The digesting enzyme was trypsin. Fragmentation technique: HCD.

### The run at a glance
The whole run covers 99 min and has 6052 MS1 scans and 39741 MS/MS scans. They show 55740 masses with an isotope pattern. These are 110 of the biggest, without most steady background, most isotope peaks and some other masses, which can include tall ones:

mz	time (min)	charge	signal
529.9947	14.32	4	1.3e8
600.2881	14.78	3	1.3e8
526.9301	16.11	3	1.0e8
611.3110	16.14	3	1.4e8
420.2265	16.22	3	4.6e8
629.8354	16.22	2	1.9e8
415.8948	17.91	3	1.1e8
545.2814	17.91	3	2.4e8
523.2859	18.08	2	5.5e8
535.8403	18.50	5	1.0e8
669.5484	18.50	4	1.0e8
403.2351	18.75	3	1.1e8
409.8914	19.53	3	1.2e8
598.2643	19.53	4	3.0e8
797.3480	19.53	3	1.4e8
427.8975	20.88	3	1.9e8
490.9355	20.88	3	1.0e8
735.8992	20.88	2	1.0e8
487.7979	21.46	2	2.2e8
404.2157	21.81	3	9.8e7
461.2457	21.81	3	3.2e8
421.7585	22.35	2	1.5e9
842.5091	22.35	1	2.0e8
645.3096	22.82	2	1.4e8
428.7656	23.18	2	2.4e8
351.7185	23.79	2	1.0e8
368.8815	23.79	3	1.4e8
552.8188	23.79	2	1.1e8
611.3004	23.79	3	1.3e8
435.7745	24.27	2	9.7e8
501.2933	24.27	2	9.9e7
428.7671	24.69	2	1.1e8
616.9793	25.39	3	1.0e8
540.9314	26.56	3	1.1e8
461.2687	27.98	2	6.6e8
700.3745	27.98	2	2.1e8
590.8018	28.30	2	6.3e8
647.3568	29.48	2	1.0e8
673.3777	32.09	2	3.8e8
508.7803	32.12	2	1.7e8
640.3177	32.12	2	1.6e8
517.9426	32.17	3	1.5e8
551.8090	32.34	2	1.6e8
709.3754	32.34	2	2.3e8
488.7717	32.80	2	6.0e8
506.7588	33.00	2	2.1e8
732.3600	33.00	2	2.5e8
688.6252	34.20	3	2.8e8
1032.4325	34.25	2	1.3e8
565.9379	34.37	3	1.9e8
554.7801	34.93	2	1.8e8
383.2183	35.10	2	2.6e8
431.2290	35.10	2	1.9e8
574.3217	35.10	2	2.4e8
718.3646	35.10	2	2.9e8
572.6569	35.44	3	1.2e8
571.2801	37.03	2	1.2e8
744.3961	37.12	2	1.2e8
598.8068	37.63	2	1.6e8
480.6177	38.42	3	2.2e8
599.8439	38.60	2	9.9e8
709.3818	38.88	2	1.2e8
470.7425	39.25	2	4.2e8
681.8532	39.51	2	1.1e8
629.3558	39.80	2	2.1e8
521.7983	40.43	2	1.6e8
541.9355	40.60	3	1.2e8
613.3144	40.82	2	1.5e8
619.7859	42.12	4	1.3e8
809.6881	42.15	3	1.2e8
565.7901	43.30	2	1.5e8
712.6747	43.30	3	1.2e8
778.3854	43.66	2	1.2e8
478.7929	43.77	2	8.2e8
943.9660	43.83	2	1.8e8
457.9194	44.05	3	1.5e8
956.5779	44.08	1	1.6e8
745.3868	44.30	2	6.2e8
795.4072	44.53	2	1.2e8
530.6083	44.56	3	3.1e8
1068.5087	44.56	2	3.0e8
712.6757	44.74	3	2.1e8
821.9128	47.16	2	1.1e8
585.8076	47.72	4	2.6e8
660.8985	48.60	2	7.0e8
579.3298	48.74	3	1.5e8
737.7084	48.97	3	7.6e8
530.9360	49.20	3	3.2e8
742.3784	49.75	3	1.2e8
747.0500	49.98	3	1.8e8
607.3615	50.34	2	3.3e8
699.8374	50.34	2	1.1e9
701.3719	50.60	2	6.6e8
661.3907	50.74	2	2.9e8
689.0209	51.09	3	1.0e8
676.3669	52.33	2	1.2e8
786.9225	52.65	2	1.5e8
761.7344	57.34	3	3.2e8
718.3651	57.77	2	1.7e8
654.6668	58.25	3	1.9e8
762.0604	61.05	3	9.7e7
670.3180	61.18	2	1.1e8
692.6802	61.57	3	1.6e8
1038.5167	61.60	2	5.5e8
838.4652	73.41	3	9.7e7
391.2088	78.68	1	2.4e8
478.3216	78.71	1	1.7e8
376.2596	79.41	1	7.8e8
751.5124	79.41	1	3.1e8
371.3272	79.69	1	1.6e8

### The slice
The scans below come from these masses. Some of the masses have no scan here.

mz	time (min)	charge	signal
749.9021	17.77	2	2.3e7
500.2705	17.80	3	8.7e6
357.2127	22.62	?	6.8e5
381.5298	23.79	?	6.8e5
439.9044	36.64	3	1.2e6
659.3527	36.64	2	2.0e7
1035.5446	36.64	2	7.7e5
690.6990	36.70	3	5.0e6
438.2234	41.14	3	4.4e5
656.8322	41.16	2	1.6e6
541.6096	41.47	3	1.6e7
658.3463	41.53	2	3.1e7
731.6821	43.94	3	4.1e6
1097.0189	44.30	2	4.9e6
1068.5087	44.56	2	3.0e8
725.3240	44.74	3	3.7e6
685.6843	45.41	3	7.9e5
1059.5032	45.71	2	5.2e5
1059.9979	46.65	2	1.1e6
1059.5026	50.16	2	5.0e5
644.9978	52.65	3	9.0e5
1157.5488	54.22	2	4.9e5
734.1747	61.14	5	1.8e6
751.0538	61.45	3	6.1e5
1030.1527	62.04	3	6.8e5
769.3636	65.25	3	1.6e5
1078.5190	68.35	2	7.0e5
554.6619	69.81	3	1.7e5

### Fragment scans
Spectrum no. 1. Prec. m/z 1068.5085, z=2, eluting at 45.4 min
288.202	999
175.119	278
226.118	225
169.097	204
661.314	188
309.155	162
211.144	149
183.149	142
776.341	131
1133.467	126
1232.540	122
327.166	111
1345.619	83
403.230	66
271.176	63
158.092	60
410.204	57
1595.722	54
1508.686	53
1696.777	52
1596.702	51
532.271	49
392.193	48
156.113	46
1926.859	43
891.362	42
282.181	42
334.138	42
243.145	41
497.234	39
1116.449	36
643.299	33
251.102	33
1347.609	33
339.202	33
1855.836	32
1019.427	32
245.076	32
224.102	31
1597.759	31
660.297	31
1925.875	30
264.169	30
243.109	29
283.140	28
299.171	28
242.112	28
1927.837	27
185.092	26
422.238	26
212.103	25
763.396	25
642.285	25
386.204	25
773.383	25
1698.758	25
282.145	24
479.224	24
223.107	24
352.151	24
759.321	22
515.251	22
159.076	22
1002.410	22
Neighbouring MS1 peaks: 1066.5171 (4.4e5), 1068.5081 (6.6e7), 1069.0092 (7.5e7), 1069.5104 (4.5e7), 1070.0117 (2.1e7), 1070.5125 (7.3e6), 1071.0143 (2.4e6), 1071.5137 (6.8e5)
Identified fragments:
ion	m/z
y1 +R	175.119
y2 +L	288.202
y3 +D	403.230
y4 +E	532.271
y5 +E	661.314
y6 +D	776.341
y7 +D	891.362
y8 +Q	1019.427
y9 +N	1133.467
y10 +V	1232.540
y11 +L	1345.619
y12 +Y	1508.686
y13 +S	1595.722
y14 +T	1696.777
y17 +AGT	1925.875
b2 +IP	211.144
b3 +A	282.181
b4 +G	339.202
y1-NH3	158.092
y2-NH3	271.176
y3-NH3	386.204
y5-H2O	643.299
y6-NH3	759.321
y9-NH3	1116.449
b3-H2O	264.169
b5-H2O	422.238
b8-H2O	773.383
a2	183.149
int GT	159.076
int PA	169.097
int SY-CO	223.107
int PAG	226.118
int NQ	243.109
int DE	245.076
int SY	251.102
int PAGT	327.166
int TSY-H2O	334.138
int TSY	352.151
Match: IPAGTTSYLVNQDDEEDLR (weak, 50%) / LPAGTTSYLVNQDDEEDLR (weak, 50%)
Mass alone cannot separate the I and L versions.

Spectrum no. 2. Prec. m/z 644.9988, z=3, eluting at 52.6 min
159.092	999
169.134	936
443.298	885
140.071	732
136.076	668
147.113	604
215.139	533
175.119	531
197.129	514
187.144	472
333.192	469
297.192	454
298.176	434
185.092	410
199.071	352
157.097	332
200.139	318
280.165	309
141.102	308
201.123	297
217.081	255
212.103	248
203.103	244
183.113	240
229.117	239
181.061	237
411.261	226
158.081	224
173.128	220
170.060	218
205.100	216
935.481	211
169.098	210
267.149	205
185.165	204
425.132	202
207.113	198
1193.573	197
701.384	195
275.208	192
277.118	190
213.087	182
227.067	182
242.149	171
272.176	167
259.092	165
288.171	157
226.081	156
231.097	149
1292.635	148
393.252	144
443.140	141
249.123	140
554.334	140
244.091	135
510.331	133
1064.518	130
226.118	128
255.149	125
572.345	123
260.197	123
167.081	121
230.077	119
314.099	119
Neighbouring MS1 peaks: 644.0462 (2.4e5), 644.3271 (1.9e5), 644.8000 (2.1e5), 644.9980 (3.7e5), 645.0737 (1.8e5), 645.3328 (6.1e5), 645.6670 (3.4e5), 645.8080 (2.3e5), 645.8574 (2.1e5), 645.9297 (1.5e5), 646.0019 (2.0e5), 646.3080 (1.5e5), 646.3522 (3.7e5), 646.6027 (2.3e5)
Identified fragments:
ion	m/z
y1 +K	147.113
y2 +K	275.208
y4 +PA	443.298
y5 +E	572.345
y6 +E	701.384
y8 +SF	935.481
y9 +E	1064.518
y10 +E	1193.573
y11 +V	1292.635
b2 +ET	231.097
y5-H2O	554.334
b2-H2O	213.087
a2	203.103
Match: ETPVTLVEESFEEPAKK (very strong, 99%)

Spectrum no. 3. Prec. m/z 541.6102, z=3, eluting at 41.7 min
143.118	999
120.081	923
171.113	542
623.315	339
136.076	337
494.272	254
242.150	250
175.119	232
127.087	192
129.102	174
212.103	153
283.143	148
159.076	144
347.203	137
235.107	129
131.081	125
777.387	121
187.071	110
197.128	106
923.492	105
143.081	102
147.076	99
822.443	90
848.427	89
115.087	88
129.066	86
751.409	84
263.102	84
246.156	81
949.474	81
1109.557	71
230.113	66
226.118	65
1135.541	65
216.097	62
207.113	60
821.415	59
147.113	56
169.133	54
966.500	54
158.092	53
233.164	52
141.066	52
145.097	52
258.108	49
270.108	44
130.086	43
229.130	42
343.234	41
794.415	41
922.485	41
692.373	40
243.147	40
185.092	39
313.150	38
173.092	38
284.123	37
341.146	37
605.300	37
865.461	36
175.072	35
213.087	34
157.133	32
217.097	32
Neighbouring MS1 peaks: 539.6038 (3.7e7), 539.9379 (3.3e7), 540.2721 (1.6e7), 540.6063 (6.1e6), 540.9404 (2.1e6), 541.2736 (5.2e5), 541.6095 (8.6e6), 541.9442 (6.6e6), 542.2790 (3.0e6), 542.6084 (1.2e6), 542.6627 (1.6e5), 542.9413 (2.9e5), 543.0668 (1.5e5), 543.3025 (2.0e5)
Identified fragments: -
Match: unassigned

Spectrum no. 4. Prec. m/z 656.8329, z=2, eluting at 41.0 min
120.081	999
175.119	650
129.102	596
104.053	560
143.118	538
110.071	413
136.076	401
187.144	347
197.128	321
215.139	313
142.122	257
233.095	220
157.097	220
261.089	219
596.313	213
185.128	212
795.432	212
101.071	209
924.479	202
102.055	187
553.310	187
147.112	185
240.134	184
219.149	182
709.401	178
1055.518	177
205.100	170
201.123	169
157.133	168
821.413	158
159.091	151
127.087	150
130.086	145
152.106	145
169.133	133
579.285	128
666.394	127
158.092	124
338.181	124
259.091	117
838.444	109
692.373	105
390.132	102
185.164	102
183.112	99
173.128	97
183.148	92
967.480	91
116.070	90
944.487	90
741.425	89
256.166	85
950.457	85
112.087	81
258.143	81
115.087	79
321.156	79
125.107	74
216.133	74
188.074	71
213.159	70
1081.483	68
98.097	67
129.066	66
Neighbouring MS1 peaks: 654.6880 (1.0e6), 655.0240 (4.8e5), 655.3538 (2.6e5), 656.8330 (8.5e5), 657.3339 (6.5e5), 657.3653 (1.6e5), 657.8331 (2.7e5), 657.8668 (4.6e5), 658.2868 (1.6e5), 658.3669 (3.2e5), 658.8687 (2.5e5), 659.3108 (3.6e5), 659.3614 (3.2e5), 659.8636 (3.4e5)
Identified fragments:
ion	m/z
y1 +R	175.119
y2 +Y	338.181
y4 +SK	553.310
y5 +I	666.394
y6 +E	795.432
y7 +E	924.479
y8 +M	1055.518
b1 +[+43.0058]-L	157.097
b2 +T	258.143
y1-NH3	158.092
y2-NH3	321.156
b2-H2O	240.134
a1	129.102
int MEE	390.132
immonium E	102.055
immonium M	104.053
immonium R-NH3	112.087
immonium Y	136.076
Match: [+43.0058]-LTMEEISKYR (weak, 60%) / LTMEEISK[+43.0058]YR (very weak, 30%)
Positional isomers that this scan does not fully resolve.

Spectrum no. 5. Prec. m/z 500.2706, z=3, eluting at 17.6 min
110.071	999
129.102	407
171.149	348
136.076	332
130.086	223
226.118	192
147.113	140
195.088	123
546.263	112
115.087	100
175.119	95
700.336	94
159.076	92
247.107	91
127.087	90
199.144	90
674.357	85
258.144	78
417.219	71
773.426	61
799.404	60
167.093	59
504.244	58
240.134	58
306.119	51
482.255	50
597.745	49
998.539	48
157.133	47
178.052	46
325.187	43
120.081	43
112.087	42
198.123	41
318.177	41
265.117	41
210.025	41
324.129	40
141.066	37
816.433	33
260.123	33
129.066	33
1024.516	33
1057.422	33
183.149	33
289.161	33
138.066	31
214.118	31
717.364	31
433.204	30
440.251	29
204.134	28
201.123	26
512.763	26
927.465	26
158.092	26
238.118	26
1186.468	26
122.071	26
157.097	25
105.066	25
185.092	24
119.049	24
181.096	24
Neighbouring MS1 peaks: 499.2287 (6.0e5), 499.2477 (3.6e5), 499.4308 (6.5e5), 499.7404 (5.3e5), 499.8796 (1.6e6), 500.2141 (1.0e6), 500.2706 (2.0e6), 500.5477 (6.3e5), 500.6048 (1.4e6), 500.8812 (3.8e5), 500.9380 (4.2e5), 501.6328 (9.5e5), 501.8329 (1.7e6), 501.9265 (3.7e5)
Identified fragments:
ion	m/z
y1 +R	175.119
y2 +N	289.161
y3 +Q	417.219
y4 +E	546.263
y5 +K[+43.0058]	717.364
y6 +V	816.433
b2 +VV	199.144
y1-NH3	158.092
y5-NH3	700.336
y6-NH3	799.404
y7-NH3	927.465
y8-NH3	1024.516
y8-NH3++	512.763
b5-H2O	440.251
a2	171.149
int VTG-H2O	240.134
int VTG	258.144
int TGT	260.123
int PQV	325.187
immonium R-NH3	112.087
Match: VVTGTPQVK[+43.0058]EQNR (strong, 90%)

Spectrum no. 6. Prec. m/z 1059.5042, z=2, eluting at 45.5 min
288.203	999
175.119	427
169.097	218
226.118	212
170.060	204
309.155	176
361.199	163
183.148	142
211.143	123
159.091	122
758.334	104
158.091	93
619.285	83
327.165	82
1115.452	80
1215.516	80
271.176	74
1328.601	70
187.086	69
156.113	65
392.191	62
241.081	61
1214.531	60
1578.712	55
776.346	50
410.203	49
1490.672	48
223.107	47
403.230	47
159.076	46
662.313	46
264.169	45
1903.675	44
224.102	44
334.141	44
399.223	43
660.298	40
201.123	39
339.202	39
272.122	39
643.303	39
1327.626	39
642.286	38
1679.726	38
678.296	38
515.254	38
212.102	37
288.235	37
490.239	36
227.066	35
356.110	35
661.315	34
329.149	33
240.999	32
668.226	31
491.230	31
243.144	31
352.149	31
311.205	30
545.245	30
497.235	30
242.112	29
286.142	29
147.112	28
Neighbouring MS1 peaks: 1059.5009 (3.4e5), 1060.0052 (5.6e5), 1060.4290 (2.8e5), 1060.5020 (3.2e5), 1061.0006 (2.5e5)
Identified fragments: -
Match: none found

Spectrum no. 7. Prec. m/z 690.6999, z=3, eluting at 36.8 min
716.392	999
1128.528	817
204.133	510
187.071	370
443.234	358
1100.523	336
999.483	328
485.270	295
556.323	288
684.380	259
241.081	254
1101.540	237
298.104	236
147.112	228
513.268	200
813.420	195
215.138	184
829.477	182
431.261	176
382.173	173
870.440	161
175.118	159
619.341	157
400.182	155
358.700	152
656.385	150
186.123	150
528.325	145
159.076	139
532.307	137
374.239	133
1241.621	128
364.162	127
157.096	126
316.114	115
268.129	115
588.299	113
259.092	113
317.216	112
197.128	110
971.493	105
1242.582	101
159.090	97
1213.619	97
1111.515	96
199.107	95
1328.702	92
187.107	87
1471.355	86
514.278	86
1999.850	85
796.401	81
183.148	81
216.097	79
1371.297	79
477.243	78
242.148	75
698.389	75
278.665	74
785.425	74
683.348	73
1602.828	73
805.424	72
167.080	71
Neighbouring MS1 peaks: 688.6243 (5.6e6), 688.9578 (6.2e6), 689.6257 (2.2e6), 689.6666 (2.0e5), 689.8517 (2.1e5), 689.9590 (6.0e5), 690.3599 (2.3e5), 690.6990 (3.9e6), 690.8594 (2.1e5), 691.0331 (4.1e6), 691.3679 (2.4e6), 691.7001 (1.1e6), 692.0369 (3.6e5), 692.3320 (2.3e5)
Identified fragments:
ion	m/z
y1 +K	147.112
y2 +G	204.133
y3 +I	317.216
y4 +G	374.239
y5 +G	431.261
y6 +T	532.307
y7 +S	619.341
y8 +P	716.392
y8++	358.700
y9 +L	829.477
b4	443.234
b5 +L	556.323
b5++	278.665
b6 +Q	684.380
b7 +E	813.420
b8 +G	870.440
b9 +E	999.483
b10 +E	1128.528
b11 +I	1241.621
y2-H2O	186.123
y2-NH3	187.107
y8-H2O	698.389
y16-H2O++	805.424
b7-NH3	796.401
a5	528.325
a6	656.385
a7	785.425
a9	971.493
a11	1213.619
int AS	159.076
int EG	187.071
int SQ	216.097
int EE-H2O	241.081
int QL	242.148
int EE	259.092
int EGE-H2O	298.104
int EGE	316.114
int PSTGG	400.182
int PSTGGI	513.268
Match: RASQLQEGEEILPSTGGIGK (very strong, 99%)

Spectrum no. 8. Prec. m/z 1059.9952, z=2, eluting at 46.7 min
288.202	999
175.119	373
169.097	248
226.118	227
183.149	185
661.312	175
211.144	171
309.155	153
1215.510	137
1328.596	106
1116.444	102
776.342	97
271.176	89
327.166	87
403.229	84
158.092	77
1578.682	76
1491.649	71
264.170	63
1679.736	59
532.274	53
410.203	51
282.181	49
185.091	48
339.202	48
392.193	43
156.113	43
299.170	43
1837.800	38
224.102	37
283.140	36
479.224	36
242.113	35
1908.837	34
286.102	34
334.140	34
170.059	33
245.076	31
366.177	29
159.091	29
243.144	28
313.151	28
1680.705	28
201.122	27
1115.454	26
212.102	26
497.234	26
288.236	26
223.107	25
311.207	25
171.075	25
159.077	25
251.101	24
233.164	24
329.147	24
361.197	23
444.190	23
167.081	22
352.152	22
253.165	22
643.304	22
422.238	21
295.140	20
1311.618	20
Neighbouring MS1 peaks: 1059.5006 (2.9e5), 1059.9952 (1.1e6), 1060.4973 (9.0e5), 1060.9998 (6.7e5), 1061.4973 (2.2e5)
Identified fragments:
ion	m/z
y1 +R	175.119
y2 +L	288.202
y3 +D	403.229
y4 +E	532.274
y5 +E	661.312
y6 +D	776.342
y9 +N[-17.0265]QD	1116.444
y10 +V	1215.510
y11 +L	1328.596
y12 +Y	1491.649
y13 +S	1578.682
y14 +T	1679.736
y16 +GT	1837.800
y17 +A	1908.837
b2 +IP	211.144
b3 +A	282.181
b4 +G	339.202
y1-NH3	158.092
y2-NH3	271.176
y5-H2O	643.304
b3-H2O	264.170
b5-H2O	422.238
a2	183.149
a4	311.207
int GT	159.077
int PA	169.097
int SY-CO	223.107
int PAG	226.118
int DE	245.076
int SY	251.101
int PAGT	327.166
int TSY-H2O	334.140
int TSY	352.152
Match: IPAGTTSYLVN[-17.0265]QDDEEDLR (very weak, 35%) / LPAGTTSYLVN[-17.0265]QDDEEDLR (very weak, 35%)
Mass alone cannot separate the I and L versions.

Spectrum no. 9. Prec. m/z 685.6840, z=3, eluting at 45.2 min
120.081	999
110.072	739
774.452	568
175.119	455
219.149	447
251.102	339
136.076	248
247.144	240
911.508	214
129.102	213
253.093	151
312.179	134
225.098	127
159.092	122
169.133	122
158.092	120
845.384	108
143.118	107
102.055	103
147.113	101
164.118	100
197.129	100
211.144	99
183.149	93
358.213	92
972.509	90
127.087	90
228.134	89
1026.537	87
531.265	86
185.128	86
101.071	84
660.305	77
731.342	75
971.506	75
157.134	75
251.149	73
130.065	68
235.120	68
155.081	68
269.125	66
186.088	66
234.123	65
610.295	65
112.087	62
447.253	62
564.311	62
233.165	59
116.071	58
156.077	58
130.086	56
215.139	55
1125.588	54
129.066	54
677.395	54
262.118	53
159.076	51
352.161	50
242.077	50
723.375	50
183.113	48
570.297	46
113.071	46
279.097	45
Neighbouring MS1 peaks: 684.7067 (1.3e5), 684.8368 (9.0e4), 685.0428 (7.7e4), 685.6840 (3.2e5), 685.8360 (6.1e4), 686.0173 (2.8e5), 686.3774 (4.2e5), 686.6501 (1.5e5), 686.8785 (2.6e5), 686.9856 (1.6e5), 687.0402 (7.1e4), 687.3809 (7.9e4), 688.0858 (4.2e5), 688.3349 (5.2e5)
Identified fragments:
ion	m/z
y1 +R	175.119
y4 +NNQ	531.265
y5 +E	660.305
y6 +A	731.342
y7 +N	845.384
b2 +AS	159.076
b6	610.295
b7 +L	723.375
y1-NH3	158.092
int GFG	262.118
immonium Q	101.071
immonium E	102.055
immonium H	110.072
immonium R-NH3	112.087
immonium F	120.081
Match: ASSNLHLLGFGINAENNQR (very strong, 99%)
Looks chimeric with: VFVDHPLFLER (2+), giving b2 247.144, y4 564.311, y5 677.395, y6 774.452, y7 911.508, y8 1026.537

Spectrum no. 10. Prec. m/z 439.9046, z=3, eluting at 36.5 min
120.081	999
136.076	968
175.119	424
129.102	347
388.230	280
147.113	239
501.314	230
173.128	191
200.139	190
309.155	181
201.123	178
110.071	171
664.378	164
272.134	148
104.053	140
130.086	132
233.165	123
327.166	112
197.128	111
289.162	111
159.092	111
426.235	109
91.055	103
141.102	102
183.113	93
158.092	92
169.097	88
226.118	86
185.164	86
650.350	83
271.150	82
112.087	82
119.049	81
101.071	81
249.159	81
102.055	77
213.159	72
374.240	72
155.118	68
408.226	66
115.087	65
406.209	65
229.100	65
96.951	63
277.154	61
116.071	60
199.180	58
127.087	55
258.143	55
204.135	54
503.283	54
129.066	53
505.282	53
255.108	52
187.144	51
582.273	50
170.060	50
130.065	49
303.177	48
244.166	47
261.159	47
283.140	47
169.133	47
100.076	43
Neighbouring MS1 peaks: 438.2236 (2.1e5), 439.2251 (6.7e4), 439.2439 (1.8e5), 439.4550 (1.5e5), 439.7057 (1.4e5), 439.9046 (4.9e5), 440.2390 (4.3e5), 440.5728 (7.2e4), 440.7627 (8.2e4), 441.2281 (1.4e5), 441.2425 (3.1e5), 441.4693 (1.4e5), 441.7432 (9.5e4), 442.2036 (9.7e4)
Identified fragments:
ion	m/z
y1 +R	175.119
y2 +N	289.162
y3 +V	388.230
y4 +L	501.314
y5 +Y	664.378
b2 +VP	197.128
b5 +AGT	426.235
y1-NH3	158.092
y2-H2O	271.150
y2-NH3	272.134
b5-H2O	408.226
b6-H2O	505.282
a2	169.133
int PAG	226.118
int PAGT	327.166
immonium M	104.053
immonium R-NH3	112.087
immonium Y	136.076
Match: VPAGTPMYLVNR (very strong, 99%)

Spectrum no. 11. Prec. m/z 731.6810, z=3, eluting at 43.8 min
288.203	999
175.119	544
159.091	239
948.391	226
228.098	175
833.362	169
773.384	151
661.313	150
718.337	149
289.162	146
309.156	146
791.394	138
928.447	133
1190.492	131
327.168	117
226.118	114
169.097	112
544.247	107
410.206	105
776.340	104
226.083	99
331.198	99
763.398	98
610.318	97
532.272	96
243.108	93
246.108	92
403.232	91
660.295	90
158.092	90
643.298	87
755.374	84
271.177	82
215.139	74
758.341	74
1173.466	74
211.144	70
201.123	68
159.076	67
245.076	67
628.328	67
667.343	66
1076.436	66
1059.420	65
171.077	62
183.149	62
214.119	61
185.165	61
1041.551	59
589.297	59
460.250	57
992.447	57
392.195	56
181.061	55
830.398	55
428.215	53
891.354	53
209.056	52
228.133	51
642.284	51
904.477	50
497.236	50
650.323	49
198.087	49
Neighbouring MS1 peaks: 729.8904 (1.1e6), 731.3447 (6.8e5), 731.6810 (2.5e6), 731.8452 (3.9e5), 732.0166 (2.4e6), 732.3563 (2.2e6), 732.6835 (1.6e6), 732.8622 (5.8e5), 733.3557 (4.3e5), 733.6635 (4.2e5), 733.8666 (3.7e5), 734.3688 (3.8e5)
Identified fragments:
ion	m/z
y1 +R	175.119
y2 +L	288.203
y3 +D	403.232
y4 +E	532.272
y5 +E	661.313
y6 +D[+57.0215]	833.362
y7 +D	948.391
y9 +NQ	1190.492
b2 +IP	211.144
b7	628.328
b8 +Y	791.394
b9 +L	904.477
y1-NH3	158.092
y2-NH3	271.177
y5-H2O	643.298
y8-NH3	1059.420
y9-NH3	1173.466
b7-H2O	610.318
b8-H2O	773.384
a2	183.149
a8	763.398
int GT	159.076
int PA	169.097
int VN	214.119
int PAG	226.118
int NQ	243.108
int ED	245.076
int PAGT	327.168
int PAGTT	428.215
Match: IPAGTTSYLVNQDD[+57.0215]EEDLR (very weak, 15%) / LPAGTTSYLVNQDD[+57.0215]EEDLR (very weak, 15%) / IPAGTTSYLVNQDDE[+57.0215]EDLR (very weak, 15%) / IPAGTTSYLVNQDDEED[+57.0215]LR (very weak, 10%)

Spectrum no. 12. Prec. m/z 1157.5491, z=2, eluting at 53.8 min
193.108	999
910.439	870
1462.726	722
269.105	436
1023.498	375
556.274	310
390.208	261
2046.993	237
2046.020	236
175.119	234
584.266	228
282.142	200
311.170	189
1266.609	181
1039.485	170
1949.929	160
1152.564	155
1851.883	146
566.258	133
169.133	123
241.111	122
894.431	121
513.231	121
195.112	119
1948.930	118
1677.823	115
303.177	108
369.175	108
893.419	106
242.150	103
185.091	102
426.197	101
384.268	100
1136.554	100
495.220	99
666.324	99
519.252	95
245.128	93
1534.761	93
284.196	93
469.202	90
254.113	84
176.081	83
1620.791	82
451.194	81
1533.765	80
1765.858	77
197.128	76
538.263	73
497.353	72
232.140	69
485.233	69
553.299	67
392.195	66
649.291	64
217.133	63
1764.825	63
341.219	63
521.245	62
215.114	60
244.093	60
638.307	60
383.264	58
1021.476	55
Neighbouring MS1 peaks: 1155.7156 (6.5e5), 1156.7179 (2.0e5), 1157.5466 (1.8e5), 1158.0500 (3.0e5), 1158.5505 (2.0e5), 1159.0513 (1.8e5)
Identified fragments:
ion	m/z
y1 +R	175.119
y2 +G	232.140
y3 +A	303.177
y4 +S	390.208
y5 +E	519.252
y6 +F	666.324
y8 +PF	910.439
y9 +E	1039.485
y10 +L	1152.564
y11 +N	1266.609
y13 +PV	1462.726
y14 +A	1533.765
y15 +S	1620.791
y16 +G	1677.823
y18 +SS	1851.883
y19 +P	1948.930
y20++ +P	1023.498
b2 +HM	269.105
b13++	638.307
y2-NH3	215.114
y6-NH3	649.291
y8-NH3	893.419
y9-H2O	1021.476
a2	241.111
int PV-CO	169.133
int PS	185.091
int PP	195.112
int PV	197.128
int PF-CO	217.133
int PF	245.128
int PPS	282.142
int PVN	311.170
int PPSS	369.175
int PFF	392.195
int PPSSG	426.197
int PPSSGS	513.231
int PVNLE	553.299
y14 M+1	1534.761
y19 M+1	1949.929
Match: HMPPSSGSAPVNLEPFFESAGR (very strong, 99%)

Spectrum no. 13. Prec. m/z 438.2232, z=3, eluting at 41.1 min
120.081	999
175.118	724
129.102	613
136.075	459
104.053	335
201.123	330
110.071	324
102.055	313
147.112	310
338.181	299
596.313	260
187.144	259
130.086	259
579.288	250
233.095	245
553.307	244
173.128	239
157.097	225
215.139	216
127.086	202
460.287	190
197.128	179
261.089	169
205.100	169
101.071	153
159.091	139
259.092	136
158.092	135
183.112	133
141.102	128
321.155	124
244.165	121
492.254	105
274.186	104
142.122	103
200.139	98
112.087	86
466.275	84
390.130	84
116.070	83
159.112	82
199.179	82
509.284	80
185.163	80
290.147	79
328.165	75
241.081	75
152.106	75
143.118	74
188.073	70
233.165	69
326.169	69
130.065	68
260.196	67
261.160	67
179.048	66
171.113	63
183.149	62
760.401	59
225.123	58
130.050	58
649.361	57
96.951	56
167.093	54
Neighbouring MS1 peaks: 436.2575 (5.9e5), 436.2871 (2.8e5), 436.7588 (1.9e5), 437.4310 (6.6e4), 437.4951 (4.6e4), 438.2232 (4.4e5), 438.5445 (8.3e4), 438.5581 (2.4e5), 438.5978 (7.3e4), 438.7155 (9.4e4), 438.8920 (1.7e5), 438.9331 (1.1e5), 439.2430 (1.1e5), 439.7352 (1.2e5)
Identified fragments:
ion	m/z
y1 +R	175.118
y2 +Y	338.181
y3 +K[+43.0058]	509.284
y4 +S	596.313
b2 +LT	215.139
y1-NH3	158.092
y2-NH3	321.155
y3-NH3	492.254
y4-NH3	579.288
y4-NH3++	290.147
b2-H2O	197.128
b3-H2O	328.165
a2	187.144
int MEE	390.130
immonium E	102.055
immonium M	104.053
immonium R-NH3	112.087
immonium Y	136.075
Match: LTMEEISK[+43.0058]YR (strong, 90%)

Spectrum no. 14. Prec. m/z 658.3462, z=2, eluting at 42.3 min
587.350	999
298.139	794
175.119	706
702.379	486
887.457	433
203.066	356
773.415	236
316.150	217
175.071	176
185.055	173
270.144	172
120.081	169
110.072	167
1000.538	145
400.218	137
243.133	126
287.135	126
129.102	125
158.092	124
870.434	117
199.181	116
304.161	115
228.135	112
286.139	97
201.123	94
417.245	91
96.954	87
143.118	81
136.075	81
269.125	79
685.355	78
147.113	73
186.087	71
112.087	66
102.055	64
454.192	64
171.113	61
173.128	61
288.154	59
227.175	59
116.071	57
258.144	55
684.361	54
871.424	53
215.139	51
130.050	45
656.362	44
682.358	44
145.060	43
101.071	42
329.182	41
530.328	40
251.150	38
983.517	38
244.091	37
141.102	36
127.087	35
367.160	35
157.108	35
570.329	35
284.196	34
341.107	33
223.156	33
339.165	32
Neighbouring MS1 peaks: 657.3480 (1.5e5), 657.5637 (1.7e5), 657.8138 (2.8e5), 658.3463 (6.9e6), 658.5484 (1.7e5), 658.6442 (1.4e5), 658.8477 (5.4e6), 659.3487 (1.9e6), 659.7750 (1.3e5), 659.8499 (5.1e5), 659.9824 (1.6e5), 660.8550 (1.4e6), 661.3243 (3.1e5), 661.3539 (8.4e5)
Identified fragments: -
Match: unknown

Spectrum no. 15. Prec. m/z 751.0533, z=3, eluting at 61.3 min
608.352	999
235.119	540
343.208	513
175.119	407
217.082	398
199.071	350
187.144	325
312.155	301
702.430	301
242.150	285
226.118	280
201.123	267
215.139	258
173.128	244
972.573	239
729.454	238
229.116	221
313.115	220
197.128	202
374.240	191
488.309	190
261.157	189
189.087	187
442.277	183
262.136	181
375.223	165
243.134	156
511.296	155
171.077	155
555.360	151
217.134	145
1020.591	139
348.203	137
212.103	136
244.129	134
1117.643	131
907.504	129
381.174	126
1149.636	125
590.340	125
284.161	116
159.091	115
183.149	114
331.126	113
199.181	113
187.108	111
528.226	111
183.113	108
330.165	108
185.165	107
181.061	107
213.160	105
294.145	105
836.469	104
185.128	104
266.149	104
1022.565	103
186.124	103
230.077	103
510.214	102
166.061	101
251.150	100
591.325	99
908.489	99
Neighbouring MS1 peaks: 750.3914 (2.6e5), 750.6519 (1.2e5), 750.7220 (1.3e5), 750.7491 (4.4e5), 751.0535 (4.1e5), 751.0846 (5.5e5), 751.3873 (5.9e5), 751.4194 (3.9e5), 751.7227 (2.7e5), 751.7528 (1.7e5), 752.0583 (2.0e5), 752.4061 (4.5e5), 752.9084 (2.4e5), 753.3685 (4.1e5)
Identified fragments:
ion	m/z
y2 +NK	261.157
y3 +L	374.240
y4 +H	511.296
y5 +P	608.352
y7 +LD	836.469
y8 +A	907.504
y9 +L	1020.591
y10 +E	1149.636
b2 +ES	217.082
b3 +I	330.165
y2-NH3	244.129
y5-NH3	591.325
b2-H2O	199.071
b3-H2O	312.155
b5-H2O	528.226
a2	189.087
int DGG	230.077
int DGGT	331.126
int PHL	348.203
Match: ESIDTLDGGTIELALDPHLNK (very strong, 99%)

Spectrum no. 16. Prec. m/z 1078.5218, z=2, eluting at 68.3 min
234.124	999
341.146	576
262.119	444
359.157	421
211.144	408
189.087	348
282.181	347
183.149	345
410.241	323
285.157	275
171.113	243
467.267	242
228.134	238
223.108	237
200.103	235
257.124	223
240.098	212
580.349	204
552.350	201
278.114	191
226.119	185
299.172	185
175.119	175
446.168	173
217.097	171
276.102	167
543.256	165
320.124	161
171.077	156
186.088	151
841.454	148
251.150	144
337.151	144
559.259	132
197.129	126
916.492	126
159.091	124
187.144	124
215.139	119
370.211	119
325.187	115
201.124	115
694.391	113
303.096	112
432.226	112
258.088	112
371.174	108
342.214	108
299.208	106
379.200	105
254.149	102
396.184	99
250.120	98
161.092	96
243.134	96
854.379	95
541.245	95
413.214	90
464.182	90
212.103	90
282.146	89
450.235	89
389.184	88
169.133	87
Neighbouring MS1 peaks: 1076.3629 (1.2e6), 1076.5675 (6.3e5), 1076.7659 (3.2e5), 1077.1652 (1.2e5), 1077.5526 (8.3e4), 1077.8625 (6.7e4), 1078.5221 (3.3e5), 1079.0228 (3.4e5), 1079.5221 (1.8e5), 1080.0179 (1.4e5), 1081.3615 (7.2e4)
Identified fragments:
ion	m/z
y2 +FG	223.108
y3 +N	337.151
y4 +I	450.235
y9	916.492
b2 +ST	189.087
b4 +C[+71.0371]T	464.182
b7 +INY	854.379
y3-NH3	320.124
y4-H2O	432.226
b2-H2O	171.077
b4-H2O	446.168
b5-H2O	559.259
a2	161.092
Match: STC[+71.0371]TINYGSELPLAQGINFG (weak, 40%)

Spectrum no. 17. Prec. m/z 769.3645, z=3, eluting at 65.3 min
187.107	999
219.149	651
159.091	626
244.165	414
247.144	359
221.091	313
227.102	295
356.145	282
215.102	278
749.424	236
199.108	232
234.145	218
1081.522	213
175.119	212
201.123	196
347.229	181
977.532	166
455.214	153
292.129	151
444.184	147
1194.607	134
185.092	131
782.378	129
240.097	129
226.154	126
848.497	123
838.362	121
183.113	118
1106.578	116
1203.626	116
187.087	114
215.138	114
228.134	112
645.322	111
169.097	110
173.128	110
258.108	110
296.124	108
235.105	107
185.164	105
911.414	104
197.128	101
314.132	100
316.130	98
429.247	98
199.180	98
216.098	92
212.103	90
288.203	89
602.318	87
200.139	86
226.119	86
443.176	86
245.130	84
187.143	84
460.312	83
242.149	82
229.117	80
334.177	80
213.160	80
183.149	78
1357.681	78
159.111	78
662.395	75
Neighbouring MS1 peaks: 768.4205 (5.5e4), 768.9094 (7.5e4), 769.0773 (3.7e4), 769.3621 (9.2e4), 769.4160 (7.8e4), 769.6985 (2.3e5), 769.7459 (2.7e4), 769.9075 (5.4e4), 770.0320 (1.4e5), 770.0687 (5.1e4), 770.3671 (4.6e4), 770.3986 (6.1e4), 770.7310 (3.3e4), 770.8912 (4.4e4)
Identified fragments:
ion	m/z
y2 +PK	244.165
y4 +NA	429.247
y6 +TD	645.322
y7 +H	782.378
y8 +E	911.414
y10 +GL	1081.522
y11 +L	1194.607
y12 +Y	1357.681
b2 +DV	215.102
y2-H2O	226.154
a2	187.107
int YGA	292.129
int YLG	334.177
int WEQ	444.184
immonium W	159.091
Match: DVYGAWEQYLGLEHTDNAPK (strong, 90%)

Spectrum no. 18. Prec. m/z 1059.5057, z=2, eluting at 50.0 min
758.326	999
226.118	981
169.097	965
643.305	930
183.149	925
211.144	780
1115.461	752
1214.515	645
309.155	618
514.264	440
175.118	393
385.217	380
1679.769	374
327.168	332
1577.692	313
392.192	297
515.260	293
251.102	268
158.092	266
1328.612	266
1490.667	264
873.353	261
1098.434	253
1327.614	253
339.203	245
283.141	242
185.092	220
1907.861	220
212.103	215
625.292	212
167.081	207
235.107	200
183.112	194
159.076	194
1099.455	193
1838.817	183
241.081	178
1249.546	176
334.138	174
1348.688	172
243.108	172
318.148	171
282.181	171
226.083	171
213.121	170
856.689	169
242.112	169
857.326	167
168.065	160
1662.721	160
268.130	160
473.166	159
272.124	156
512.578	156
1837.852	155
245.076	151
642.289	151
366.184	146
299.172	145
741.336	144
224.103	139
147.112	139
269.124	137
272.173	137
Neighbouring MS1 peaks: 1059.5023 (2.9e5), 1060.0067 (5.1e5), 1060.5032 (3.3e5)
Identified fragments:
ion	m/z
y1 +R	175.118
y3 +D[-18.0106]L	385.217
y4 +E	514.264
y5 +E	643.305
y6 +D	758.326
y7 +D	873.353
y9 +NQ	1115.461
y10 +V	1214.515
y11 +L	1327.614
y12 +Y	1490.667
y13 +S	1577.692
y17	1907.861
b2 +IP	211.144
b3 +A	282.181
b4 +G	339.203
y1-NH3	158.092
y5-H2O	625.292
y9-NH3	1098.434
a2	183.149
int GT	159.076
int PA	169.097
int PAG	226.118
int NQ	243.108
int DE	245.076
int SY	251.102
int PAGT	327.168
y11 M+1	1328.612
Match: IPAGTTSYLVNQDDEED[-18.0106]LR (weak, 45%) / LPAGTTSYLVNQDDEED[-18.0106]LR (weak, 45%)
Mass alone cannot separate the I and L versions.

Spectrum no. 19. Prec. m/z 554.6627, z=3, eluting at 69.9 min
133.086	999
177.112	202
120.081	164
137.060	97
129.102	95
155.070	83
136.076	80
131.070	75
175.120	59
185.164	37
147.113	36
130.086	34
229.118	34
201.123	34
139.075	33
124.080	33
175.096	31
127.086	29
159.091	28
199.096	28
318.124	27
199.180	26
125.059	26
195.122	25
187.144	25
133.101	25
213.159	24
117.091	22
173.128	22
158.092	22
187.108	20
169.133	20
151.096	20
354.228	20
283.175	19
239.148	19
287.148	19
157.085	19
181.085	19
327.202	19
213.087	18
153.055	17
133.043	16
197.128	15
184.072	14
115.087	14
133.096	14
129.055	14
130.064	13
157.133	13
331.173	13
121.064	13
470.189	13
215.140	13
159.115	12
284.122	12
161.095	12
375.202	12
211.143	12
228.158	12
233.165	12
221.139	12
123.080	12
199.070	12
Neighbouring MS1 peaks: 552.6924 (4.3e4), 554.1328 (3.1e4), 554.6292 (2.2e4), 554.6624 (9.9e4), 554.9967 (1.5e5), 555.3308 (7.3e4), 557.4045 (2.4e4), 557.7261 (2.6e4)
Identified fragments: -
Match: no confident match

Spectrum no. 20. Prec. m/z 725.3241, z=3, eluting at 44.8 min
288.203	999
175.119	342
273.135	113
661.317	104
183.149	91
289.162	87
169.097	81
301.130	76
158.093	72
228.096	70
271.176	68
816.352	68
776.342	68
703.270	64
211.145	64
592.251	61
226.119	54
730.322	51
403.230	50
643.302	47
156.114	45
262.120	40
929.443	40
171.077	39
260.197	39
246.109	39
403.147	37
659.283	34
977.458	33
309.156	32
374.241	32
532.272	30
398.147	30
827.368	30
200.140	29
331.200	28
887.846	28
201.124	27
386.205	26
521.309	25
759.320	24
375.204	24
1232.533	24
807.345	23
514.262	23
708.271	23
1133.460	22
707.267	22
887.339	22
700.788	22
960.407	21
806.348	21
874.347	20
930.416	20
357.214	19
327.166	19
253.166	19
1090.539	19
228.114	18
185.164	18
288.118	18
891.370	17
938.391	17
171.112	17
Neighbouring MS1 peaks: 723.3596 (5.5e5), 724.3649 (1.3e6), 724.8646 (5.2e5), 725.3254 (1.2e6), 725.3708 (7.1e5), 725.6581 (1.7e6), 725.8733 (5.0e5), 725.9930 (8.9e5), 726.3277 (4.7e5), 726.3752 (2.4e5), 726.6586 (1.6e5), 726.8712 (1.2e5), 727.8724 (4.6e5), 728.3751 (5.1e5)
Identified fragments: -
Match: no reliable match

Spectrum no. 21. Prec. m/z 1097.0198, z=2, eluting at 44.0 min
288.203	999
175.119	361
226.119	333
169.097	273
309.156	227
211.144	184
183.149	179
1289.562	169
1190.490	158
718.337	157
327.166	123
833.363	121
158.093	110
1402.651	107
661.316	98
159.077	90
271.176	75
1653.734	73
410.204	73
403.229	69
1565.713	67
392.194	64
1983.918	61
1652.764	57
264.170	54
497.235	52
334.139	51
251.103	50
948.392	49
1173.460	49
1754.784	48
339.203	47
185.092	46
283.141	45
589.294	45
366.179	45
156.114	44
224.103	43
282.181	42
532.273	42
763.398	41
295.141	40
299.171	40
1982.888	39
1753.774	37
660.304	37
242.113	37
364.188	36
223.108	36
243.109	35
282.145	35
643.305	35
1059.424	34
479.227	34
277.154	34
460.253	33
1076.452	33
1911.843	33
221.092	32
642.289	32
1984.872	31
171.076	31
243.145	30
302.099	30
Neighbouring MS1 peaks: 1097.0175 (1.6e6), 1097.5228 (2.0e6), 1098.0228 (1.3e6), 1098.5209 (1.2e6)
Identified fragments:
ion	m/z
y1 +R	175.119
y2 +L	288.203
y3 +D	403.229
y4 +E	532.273
y5 +E	661.316
y6 +D[+57.0215]	833.363
y7 +D	948.392
y8 +Q	1076.452
y9 +N	1190.490
y10 +V	1289.562
y11 +L	1402.651
y12 +Y	1565.713
y14 +TS	1753.774
y16 +GT	1911.843
y17 +A	1982.888
b2 +IP	211.144
b3 +A	282.181
b4 +G	339.203
y1-NH3	158.093
y2-NH3	271.176
y5-H2O	643.305
y8-NH3	1059.424
y9-NH3	1173.460
b3-H2O	264.170
a2	183.149
int GT	159.077
int PA	169.097
int SY-CO	223.108
int PAG	226.119
int NQ	243.109
int SY	251.103
int YL	277.154
int D[+57.0215]E	302.099
int PAGT	327.166
int SYL	364.188
y14 M+1	1754.784
Match: IPAGTTSYLVNQDD[+57.0215]EEDLR (very weak, 35%) / IPAGTTSYLVNQDDEE[+57.0215]DLR (very weak, 10%) / LPAGTTSYLVNQDDEE[+57.0215]DLR (very weak, 10%) / IPAGTTSYLVNQDDE[+57.0215]EDLR (very weak, 10%)

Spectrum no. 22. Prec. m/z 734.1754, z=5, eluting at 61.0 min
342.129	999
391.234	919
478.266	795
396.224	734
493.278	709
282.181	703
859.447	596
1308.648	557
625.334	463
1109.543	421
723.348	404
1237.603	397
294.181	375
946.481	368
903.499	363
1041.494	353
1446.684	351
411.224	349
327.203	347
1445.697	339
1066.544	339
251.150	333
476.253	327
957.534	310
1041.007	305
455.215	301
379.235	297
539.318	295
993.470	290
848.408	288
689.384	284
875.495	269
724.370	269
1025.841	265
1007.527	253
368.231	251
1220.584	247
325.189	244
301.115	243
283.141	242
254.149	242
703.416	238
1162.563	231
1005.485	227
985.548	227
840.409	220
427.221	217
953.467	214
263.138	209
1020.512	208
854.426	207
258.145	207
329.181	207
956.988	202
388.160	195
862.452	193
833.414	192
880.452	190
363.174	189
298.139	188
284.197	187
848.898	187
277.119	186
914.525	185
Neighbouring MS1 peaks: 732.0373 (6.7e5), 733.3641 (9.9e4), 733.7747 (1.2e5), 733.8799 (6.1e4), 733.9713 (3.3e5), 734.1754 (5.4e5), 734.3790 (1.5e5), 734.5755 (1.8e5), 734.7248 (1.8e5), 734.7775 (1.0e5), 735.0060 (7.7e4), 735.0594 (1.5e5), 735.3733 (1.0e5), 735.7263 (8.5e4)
Identified fragments:
ion	m/z
y3 +PFK	391.234
y4 +S	478.266
y5 +F	625.334
y7 +PH	859.447
y8 +S	946.481
y9 +Y	1109.543
y10 +Q	1237.603
y11 +A	1308.648
y12 +H	1445.697
y12++	723.348
y14++ +SY	848.408
y17++ +SNI	1005.485
y18++ +A	1041.007
b3 +VPP	294.181
b19++	985.548
y10-NH3	1220.584
y16-NH3++	953.467
int PLA	282.181
int ANP	283.141
int NPL	325.189
int AEK	329.181
int PDE	342.129
int PPLA	379.235
int SYH	388.160
int PLAN	396.224
int PLAE	411.224
int PDEI	455.215
int PPLAN	493.278
int PLAEK	539.318
Match: VPPLANPLAEKPDEIASNISYHAQYSPHFSPFK with an M+2 precursor (moderate, 80%)

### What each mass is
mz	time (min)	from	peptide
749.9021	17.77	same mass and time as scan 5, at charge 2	VVTGTPQVK[+43.0058]EQNR
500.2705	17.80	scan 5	VVTGTPQVK[+43.0058]EQNR
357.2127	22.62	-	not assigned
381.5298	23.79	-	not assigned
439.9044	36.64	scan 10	VPAGTPMYLVNR
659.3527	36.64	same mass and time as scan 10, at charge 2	VPAGTPMYLVNR
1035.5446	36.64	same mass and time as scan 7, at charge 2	RASQLQEGEEILPSTGGIGK
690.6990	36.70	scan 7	RASQLQEGEEILPSTGGIGK
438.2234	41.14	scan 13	LTMEEISK[+43.0058]YR
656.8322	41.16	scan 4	[+43.0058]-LTMEEISKYR (site uncertain)
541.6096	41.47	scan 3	not assigned
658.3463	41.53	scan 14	not assigned
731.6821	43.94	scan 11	IPAGTTSYLVNQDD[+57.0215]EEDLR (only a guess)
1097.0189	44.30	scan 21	IPAGTTSYLVNQDD[+57.0215]EEDLR (only a guess)
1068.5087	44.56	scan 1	IPAGTTSYLVNQDDEEDLR (I or L uncertain)
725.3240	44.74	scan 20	not assigned
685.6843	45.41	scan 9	ASSNLHLLGFGINAENNQR
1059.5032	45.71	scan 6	not assigned
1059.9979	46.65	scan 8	IPAGTTSYLVN[-17.0265]QDDEEDLR (only a guess)
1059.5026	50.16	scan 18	IPAGTTSYLVNQDDEED[-18.0106]LR (I or L uncertain)
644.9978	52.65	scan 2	ETPVTLVEESFEEPAKK
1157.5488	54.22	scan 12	HMPPSSGSAPVNLEPFFESAGR
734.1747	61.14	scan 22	VPPLANPLAEKPDEIASNISYHAQYSPHFSPFK with an M+2 precursor (uncertain)
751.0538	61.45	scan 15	ESIDTLDGGTIELALDPHLNK
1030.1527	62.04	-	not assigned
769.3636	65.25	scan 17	DVYGAWEQYLGLEHTDNAPK
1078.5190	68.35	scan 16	STC[+71.0371]TINYGSELPLAQGINFG (only a guess)
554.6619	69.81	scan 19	not assigned